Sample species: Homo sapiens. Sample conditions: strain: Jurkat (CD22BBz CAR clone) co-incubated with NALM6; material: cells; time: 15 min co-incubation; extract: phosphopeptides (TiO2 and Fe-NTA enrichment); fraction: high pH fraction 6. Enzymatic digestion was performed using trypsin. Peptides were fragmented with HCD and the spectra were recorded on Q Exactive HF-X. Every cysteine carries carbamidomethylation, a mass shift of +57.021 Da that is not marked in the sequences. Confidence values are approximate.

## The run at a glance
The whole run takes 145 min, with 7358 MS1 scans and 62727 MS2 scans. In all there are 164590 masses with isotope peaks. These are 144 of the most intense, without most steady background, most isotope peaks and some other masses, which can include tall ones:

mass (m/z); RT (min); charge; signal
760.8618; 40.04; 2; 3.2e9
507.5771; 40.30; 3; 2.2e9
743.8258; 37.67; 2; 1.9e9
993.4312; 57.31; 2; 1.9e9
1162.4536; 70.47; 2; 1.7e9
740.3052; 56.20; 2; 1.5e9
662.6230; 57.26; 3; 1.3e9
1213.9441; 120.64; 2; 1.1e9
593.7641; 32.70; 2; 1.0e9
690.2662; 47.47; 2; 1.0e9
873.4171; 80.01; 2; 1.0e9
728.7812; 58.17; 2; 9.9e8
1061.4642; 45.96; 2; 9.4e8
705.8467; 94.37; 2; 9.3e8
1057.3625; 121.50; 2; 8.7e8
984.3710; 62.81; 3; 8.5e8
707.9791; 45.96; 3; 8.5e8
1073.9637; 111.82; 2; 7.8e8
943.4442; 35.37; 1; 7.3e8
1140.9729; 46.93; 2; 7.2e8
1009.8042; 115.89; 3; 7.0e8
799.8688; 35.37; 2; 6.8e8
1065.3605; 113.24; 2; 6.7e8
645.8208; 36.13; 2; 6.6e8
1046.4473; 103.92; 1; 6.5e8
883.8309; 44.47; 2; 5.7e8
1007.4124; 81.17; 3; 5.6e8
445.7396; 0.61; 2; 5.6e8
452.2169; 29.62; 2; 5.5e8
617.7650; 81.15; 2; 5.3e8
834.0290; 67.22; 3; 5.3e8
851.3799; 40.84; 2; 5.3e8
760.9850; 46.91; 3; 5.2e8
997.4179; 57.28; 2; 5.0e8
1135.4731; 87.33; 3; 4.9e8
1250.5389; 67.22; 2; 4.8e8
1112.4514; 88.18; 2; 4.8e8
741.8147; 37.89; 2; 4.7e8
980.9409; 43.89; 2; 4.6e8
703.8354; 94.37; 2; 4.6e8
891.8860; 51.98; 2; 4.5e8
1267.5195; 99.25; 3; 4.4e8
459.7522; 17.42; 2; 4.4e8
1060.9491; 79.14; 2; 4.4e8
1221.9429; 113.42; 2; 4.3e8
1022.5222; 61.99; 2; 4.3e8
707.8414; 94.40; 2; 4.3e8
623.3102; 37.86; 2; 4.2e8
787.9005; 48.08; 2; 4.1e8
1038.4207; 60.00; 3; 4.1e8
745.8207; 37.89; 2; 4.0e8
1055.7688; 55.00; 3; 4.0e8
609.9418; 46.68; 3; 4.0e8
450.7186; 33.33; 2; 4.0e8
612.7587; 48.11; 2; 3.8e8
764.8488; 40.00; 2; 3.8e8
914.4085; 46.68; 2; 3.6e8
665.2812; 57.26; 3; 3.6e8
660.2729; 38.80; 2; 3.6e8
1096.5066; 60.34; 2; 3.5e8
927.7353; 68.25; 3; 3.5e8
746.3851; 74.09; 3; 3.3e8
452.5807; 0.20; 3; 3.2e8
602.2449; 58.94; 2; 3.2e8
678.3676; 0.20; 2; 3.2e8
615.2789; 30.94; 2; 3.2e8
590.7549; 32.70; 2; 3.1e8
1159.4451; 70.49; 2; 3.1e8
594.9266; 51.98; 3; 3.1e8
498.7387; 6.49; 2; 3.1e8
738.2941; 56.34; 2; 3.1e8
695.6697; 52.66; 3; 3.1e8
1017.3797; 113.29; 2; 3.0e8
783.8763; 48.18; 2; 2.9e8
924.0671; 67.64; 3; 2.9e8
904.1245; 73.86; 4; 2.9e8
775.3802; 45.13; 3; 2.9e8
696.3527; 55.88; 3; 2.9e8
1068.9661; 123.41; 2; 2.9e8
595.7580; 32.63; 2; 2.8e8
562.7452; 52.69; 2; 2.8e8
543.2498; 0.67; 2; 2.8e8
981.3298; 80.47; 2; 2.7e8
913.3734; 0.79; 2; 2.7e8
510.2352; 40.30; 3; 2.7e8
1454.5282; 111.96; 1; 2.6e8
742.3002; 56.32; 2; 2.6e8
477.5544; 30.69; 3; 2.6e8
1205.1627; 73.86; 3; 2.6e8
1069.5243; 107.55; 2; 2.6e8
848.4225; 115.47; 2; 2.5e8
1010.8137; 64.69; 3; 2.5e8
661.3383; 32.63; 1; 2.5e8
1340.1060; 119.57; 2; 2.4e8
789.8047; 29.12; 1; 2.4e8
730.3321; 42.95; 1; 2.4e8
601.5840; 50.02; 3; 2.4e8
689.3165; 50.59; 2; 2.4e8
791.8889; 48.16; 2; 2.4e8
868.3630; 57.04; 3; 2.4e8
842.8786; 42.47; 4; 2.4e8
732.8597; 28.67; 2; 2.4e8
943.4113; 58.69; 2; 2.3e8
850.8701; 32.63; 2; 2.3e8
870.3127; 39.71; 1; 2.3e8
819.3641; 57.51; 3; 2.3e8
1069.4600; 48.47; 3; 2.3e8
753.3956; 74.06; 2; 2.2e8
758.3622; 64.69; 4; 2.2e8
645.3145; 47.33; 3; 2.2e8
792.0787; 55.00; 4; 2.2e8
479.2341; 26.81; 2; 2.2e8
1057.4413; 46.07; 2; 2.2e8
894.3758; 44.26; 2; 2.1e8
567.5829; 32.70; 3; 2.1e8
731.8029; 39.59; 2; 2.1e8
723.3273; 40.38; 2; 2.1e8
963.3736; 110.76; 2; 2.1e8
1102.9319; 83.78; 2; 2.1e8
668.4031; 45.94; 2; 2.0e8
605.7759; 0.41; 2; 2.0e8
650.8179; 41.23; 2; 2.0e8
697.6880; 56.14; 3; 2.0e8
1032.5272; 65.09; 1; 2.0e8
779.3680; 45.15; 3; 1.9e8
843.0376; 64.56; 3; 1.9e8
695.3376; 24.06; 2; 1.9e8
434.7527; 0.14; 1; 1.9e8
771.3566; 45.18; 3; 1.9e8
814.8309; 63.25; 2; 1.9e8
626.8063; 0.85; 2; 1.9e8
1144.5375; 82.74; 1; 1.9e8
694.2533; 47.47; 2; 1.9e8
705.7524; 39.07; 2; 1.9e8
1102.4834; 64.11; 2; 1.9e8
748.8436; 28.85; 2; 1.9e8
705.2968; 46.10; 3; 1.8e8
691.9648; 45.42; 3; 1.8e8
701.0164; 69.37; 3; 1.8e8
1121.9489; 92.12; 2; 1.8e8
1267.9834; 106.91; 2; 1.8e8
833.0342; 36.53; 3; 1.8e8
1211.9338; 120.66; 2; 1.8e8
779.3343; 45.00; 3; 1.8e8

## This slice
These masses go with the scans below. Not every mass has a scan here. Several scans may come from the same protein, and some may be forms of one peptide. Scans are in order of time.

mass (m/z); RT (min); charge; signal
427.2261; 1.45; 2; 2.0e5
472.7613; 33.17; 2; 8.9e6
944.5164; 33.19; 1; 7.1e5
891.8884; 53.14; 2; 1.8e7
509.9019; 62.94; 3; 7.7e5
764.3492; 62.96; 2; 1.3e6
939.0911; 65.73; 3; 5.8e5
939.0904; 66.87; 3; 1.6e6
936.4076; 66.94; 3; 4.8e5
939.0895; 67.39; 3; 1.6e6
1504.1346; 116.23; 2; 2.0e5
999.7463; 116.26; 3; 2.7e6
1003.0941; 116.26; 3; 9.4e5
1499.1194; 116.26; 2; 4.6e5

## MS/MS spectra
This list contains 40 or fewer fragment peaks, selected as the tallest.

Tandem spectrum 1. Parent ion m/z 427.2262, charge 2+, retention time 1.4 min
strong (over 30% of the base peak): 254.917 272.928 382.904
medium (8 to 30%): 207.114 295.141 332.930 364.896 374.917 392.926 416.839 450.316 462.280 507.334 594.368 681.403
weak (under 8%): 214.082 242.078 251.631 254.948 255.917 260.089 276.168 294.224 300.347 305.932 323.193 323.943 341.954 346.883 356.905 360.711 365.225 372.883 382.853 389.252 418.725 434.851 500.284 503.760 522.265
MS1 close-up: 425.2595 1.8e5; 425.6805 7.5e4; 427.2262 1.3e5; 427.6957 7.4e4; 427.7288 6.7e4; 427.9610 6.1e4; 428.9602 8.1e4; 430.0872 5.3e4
Annotated peaks:
b3-H2O 242.078
b3 260.089
y2 294.224
y8-H2O++ 360.711
y4 450.316
y5 507.334
y6 594.368
y7 681.403
Plausible peptides:
1) DGSSGGVIR[Label:13C(6)] (prob. 99%)

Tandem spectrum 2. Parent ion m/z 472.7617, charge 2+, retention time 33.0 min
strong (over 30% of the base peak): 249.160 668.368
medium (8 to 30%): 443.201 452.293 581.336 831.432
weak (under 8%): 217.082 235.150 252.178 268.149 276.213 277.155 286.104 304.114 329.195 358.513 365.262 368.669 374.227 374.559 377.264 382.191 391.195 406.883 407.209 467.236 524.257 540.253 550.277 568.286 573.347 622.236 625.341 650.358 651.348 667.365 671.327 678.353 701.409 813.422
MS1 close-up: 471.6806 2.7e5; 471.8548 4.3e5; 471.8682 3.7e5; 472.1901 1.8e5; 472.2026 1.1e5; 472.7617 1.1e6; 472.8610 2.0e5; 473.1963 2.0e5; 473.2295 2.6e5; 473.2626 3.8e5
Annotated peaks:
int(SE) 217.082
y2-NH3 235.150
a2 249.160
y2 252.178
b2 277.155
int(SES-H2O) 286.104
int(SES) 304.114
y3 365.262
y4 452.293
y5 581.336
y6-H2O 650.358
y6-NH3 651.348
y6 668.368
y7-H2O 813.422
y7 831.432
Plausible peptides:
1) LYSESLAR[Label:13C(6)] (prob. 99%)

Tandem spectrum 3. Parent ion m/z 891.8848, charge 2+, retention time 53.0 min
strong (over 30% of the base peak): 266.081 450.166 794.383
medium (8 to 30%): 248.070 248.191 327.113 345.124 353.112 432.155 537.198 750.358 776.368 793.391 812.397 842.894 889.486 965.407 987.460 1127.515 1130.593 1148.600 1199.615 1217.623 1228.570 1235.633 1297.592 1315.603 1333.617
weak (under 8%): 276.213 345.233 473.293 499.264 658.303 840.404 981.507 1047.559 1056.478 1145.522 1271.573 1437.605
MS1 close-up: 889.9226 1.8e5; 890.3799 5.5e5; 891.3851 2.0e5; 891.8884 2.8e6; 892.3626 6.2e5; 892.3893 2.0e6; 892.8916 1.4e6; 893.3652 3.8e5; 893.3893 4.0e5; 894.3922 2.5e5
Annotated peaks:
y2-H2O 248.070
y2 266.081
b2 276.213
int(PSC-H2O) 327.113
int(PSC) 345.124
b3-H3PO4 345.233
y3 353.112
y4-H2O 432.155
y4 450.166
b4-H3PO4 473.293
y5 537.198
b5 658.303
b7-H2O 840.404
p-H3PO4++ 842.894
b8-H3PO4 889.486
b8 987.460
b10-H3PO4 1047.559
b9-H2O 1056.478
b10-H2O 1127.515
b10 1145.522
b11-H3PO4 1148.600
b11-H2O 1228.570
b12-H3PO4 1235.633
b12-H2O 1315.603
b12 1333.617
Plausible peptides:
1) R[Label:13C(6)]LS[Phospho]QSSLESATSPSCS (prob. 90%)
2) R[Label:13C(6)]LSQS[Phospho]SLESATSPSCS (prob. 5%)
The fragments leave the site open.

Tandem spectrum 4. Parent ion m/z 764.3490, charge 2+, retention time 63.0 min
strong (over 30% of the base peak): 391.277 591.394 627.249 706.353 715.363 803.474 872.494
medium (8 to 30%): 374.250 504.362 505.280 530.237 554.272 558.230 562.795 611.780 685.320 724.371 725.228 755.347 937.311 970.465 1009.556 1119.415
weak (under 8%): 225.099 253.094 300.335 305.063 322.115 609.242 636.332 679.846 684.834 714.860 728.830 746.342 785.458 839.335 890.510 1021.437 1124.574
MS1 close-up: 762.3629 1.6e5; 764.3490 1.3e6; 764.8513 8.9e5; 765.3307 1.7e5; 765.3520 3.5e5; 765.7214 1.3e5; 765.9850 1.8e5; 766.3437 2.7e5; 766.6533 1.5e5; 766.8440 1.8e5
Annotated peaks:
int(DH-CO) 225.099
int(DH) 253.094
int(HS[Phospho]) 305.063
y3-NH3 374.250
y3 391.277
y4 504.362
y9-H3PO4++ 505.280
a5 530.237
y9++ 554.272
b5 558.230
y10-H3PO4++ 562.795
y5 591.394
y10++ 611.780
b6-H3PO4 627.249
y11-H3PO4++ 636.332
y12-H3PO4++ 679.846
y11++ 685.320
p-H3PO4++ 715.363
b6 725.228
y12++ 728.830
p-H2O++ 755.347
y7-H2O 785.458
y7 803.474
b8-H3PO4 839.335
y8-H3PO4 872.494
b8 937.311
y8 970.465
y9-H3PO4 1009.556
b10-H2O 1119.415
y10-H3PO4 1124.574
Plausible peptides:
1) ASFDHS[Phospho]PDSLPLR[Label:13C(6)] (prob. 99%)

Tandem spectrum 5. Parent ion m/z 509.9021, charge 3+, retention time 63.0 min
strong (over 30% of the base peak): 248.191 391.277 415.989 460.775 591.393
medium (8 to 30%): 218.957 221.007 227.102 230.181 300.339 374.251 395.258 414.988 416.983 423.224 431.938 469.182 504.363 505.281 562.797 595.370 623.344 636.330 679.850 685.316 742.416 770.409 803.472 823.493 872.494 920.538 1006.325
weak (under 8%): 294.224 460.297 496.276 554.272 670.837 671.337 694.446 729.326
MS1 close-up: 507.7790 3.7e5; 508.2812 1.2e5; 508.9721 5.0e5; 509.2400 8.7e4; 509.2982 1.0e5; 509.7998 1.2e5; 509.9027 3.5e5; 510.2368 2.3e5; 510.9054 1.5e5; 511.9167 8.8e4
The same neutral mass as scan 4, in a different charge state and at about the same time. Recurring here: that scan's y3, y4, y5, y7, y9++ and y11++.
Annotated peaks:
y2 294.224
y3-NH3 374.251
y3 391.277
y4 504.363
y9-H3PO4++ 505.281
y9++ 554.272
y10-H3PO4++ 562.797
y5 591.393
int(PDSLPL) 623.344
y11-H3PO4++ 636.330
y12-H3PO4++ 679.850
y11++ 685.316
y7 803.472
y8-H3PO4 872.494
b9-H2O 1006.325
Plausible peptides:
1) ASFDHS[Phospho]PDSLPLR[Label:13C(6)] (prob. 99%)

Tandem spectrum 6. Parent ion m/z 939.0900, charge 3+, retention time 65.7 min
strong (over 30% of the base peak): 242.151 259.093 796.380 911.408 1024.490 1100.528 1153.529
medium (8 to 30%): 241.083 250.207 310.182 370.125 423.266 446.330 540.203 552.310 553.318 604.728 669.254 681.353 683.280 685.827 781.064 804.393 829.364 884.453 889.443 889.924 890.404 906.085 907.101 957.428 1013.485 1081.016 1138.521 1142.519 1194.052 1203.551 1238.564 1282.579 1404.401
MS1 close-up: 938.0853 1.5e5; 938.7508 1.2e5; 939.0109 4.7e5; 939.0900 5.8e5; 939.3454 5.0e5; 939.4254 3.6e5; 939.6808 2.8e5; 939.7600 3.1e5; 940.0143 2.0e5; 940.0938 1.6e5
Annotated peaks:
b3 242.151
y2 250.207
y5 553.318
y8 884.453
y21-H3PO4++ 1081.016
y10 1100.528
y24-H3PO4++ 1238.564
Plausible peptides:
1) GLAAEDSGGDSK[Label:2H(4)]DLS[Phospho]EVSETTESTDVK[Label:2H(4)] (prob. 50%)
2) GLAAEDS[Phospho]GGDSK[Label:2H(4)]DLSEVSETTESTDVK[Label:2H(4)] (prob. 20%)
3) GLAAEDSGGDS[Phospho]K[Label:2H(4)]DLSEVSETTESTDVK[Label:2H(4)] (prob. 15%)
The fragments leave the site open.

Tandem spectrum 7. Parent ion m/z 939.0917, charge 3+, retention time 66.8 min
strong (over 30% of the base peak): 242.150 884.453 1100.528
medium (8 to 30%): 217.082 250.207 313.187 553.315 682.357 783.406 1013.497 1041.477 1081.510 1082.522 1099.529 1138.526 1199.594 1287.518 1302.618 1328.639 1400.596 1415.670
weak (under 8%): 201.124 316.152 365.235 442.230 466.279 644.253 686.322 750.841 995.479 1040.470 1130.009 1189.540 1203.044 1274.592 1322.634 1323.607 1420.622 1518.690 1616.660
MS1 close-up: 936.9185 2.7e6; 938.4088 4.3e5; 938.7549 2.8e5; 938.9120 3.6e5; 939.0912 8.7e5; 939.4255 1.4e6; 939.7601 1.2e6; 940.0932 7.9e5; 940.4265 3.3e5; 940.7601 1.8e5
Annotated peaks:
int(LS) 201.124
int(SE) 217.082
b3 242.150
y2 250.207
b4 313.187
int(DLS) 316.152
y3 365.235
b5 442.230
y4 466.279
y5 553.315
b13++ 644.253
y6 682.357
y7 783.406
y8 884.453
y9-H2O 995.479
y9 1013.497
y10-H2O 1082.522
y10 1100.528
y21++ 1130.009
y22-H3PO4++ 1138.526
b13-H3PO4 1189.540
y11 1199.594
y23-H3PO4++ 1203.044
b13 1287.518
b14-H3PO4 1302.618
y12 1328.639
b14 1400.596
y13 1415.670
b16-H3PO4 1518.690
b16 1616.660
Plausible peptides:
1) GLAAEDS[Phospho]GGDSK[Label:2H(4)]DLSEVSETTESTDVK[Label:2H(4)] (prob. 50%)
2) GLAAEDSGGDS[Phospho]K[Label:2H(4)]DLSEVSETTESTDVK[Label:2H(4)] (prob. 45%)
The fragments leave the site open.

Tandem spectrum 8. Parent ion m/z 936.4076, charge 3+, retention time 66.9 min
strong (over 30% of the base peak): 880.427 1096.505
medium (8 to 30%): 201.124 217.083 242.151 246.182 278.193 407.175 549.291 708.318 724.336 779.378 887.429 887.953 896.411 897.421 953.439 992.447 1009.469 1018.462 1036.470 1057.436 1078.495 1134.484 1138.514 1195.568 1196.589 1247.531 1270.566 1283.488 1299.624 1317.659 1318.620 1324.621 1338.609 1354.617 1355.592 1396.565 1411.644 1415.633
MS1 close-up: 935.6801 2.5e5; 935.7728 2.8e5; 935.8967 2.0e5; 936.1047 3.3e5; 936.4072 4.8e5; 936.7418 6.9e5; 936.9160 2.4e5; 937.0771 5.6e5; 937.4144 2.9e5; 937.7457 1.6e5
Annotated peaks:
int(LS) 201.124
int(SE) 217.083
b3 242.151
y2 246.182
y5 549.291
y7 779.378
y8 880.427
y9-NH3 992.447
y9 1009.469
y10-H2O 1078.495
y10 1096.505
y11 1195.568
b13 1283.488
y12 1324.621
b14 1396.565
y13 1411.644
Plausible peptides:
1) GLAAEDS[Phospho]GGDSKDLSEVSETTESTDVK (prob. 50%)
2) GLAAEDSGGDS[Phospho]KDLSEVSETTESTDVK (prob. 40%)
The fragments leave the site open.

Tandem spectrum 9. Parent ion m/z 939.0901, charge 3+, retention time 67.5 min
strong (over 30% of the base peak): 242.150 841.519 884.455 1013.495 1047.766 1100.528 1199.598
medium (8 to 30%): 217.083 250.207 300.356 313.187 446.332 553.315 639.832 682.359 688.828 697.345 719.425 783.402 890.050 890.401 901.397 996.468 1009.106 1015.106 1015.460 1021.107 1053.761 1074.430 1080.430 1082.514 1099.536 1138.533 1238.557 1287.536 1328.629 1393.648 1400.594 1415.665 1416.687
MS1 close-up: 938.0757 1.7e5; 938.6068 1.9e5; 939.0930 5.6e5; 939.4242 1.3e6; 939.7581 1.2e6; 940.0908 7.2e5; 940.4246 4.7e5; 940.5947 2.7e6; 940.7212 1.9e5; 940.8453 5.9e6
Annotated peaks:
int(SE) 217.083
b3 242.150
y2 250.207
b4 313.187
y5 553.315
y6 682.359
y7 783.402
y8 884.455
y9-NH3 996.468
y9 1013.495
y10-H2O 1082.514
y10 1100.528
y22-H3PO4++ 1138.533
y11 1199.598
y24-H3PO4++ 1238.557
y12 1328.629
b14 1400.594
y13 1415.665
Plausible peptides:
1) GLAAEDS[Phospho]GGDSK[Label:2H(4)]DLSEVSETTESTDVK[Label:2H(4)] (prob. 55%)
2) GLAAEDSGGDS[Phospho]K[Label:2H(4)]DLSEVSETTESTDVK[Label:2H(4)] (prob. 45%)
The fragments leave the site open.

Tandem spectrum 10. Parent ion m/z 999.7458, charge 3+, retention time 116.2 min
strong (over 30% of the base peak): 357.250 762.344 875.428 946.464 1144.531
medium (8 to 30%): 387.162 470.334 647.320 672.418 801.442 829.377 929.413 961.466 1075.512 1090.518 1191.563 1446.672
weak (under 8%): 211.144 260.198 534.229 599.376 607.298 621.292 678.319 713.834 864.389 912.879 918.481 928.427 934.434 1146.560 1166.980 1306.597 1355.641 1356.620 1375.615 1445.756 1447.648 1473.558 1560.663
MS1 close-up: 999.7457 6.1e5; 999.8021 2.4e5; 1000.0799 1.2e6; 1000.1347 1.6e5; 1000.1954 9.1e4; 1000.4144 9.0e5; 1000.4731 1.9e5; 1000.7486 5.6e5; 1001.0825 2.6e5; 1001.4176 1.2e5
Annotated peaks:
int(IP) 211.144
y2 260.198
y3 357.250
b3 387.162
y4 470.334
b4 534.229
y5 599.376
b11-H3PO4++ 621.292
b5 647.320
b12-H3PO4++ 678.319
b13-H3PO4++ 713.834
b6 762.344
y7 801.442
y15-H3PO4++ 829.377
b7 875.428
y16-H3PO4++ 912.879
b8 946.464
y8 961.466
b9 1075.512
y9 1090.518
b10-H3PO4 1144.531
y10 1191.563
y11 1306.597
b12-H3PO4 1355.641
y12-H3PO4 1375.615
Plausible peptides:
1) RDDFLDLAES[Phospho]PNAS[Phospho]DTECSDEIPLK (prob. 98%)

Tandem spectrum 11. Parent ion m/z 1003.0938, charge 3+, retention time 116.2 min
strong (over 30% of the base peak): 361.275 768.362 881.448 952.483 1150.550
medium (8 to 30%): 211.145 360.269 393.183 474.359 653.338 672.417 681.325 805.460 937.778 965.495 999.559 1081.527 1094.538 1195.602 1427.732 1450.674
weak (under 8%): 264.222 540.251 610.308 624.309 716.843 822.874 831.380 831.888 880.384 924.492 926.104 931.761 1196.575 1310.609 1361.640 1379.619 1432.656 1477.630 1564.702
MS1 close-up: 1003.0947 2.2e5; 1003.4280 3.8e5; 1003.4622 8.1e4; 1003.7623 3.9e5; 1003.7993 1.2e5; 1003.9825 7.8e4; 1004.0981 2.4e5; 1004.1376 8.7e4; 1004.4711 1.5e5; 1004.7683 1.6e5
Annotated peaks:
int(IP) 211.145
y2 264.222
y3 361.275
b3 393.183
y4 474.359
b4 540.251
b11-H3PO4++ 624.309
b5 653.338
b12-H3PO4++ 681.325
b13-H3PO4++ 716.843
b6 768.362
y7 805.460
y15-H3PO4++ 831.380
y15-H3PO4++ isotope 831.888
b7 881.448
a8 924.492
b8 952.483
y8 965.495
b9 1081.527
y9 1094.538
b10-H3PO4 1150.550
y11 1310.609
b12-H3PO4 1361.640
y12-H3PO4 1379.619
y13-H3PO4 1450.674
y14-H3PO4 1564.702
Plausible peptides:
1) R[Label:13C(6)]DDFLDLAES[Phospho]PNAS[Phospho]DTECSDEIPLK[Label:2H(4)] (prob. 95%)

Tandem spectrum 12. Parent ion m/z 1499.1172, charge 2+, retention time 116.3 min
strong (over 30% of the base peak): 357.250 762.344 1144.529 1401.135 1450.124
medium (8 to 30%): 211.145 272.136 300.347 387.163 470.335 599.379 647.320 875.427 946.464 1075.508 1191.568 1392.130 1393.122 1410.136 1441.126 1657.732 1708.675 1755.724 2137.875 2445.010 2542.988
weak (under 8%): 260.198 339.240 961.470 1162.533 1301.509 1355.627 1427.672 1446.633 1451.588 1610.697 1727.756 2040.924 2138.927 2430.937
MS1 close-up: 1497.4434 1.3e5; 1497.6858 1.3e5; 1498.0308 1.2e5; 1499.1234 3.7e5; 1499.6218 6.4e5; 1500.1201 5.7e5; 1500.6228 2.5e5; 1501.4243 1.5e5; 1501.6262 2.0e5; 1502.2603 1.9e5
The same neutral mass as scan 10, in a different charge state and at about the same time. The peaks in common include scan 10's b8, b9, y2, y3, y4, y5, y8 and y10.
Annotated peaks:
int(IP) 211.145
y2 260.198
b2 272.136
y3-H2O 339.240
y3 357.250
b3 387.163
y4 470.335
y5 599.379
b5 647.320
b6 762.344
b7 875.427
b8 946.464
y8 961.470
b9 1075.508
b10-H3PO4 1144.529
y10 1191.568
b12-H3PO4 1355.627
y13-H3PO4 1446.633
p-H3PO4++ 1450.124
y15-H3PO4 1657.732
b15-H3PO4 1708.675
y15 1755.724
b22-H3PO4 2542.988
Plausible peptides:
1) RDDFLDLAES[Phospho]PNAS[Phospho]DTECSDEIPLK (prob. 98%)

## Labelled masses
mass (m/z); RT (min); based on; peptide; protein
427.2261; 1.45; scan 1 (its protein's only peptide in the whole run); DGSSGGVIR[Label:13C(6)]; PSMB6 (rests on one peptide)
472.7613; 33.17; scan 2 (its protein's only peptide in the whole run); LYSESLAR[Label:13C(6)]; GDI2 (or a close relative) (rests on one peptide)
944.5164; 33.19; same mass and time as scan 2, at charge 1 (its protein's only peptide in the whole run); LYSESLAR[Label:13C(6)]; GDI2 (or a close relative) (rests on one peptide)
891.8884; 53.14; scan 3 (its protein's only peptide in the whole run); R[Label:13C(6)]LS[Phospho]QSSLESATSPSCS (site uncertain); RIMS3 (rests on one peptide)
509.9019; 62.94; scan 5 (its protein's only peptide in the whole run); ASFDHS[Phospho]PDSLPLR[Label:13C(6)]; KDM1B (rests on one peptide)
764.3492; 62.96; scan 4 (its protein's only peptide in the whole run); ASFDHS[Phospho]PDSLPLR[Label:13C(6)]; KDM1B (rests on one peptide)
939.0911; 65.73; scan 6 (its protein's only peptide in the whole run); GLAAEDSGGDSK[Label:2H(4)]DLS[Phospho]EVSETTESTDVK[Label:2H(4)] (site uncertain); NAA10 (rests on one peptide)
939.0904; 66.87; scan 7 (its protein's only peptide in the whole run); GLAAEDS[Phospho]GGDSK[Label:2H(4)]DLSEVSETTESTDVK[Label:2H(4)] (site uncertain); NAA10 (rests on one peptide)
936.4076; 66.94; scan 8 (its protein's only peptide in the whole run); GLAAEDS[Phospho]GGDSKDLSEVSETTESTDVK (site uncertain); NAA10 (rests on one peptide)
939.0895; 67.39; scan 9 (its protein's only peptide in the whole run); GLAAEDS[Phospho]GGDSK[Label:2H(4)]DLSEVSETTESTDVK[Label:2H(4)] (site uncertain); NAA10 (rests on one peptide)
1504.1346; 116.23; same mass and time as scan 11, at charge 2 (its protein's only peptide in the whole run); R[Label:13C(6)]DDFLDLAES[Phospho]PNAS[Phospho]DTECSDEIPLK[Label:2H(4)]; GRAMD4 (rests on one peptide)
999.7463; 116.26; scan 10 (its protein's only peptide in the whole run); RDDFLDLAES[Phospho]PNAS[Phospho]DTECSDEIPLK; GRAMD4 (rests on one peptide)
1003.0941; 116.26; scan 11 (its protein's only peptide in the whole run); R[Label:13C(6)]DDFLDLAES[Phospho]PNAS[Phospho]DTECSDEIPLK[Label:2H(4)]; GRAMD4 (rests on one peptide)
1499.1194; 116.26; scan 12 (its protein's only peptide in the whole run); RDDFLDLAES[Phospho]PNAS[Phospho]DTECSDEIPLK; GRAMD4 (rests on one peptide)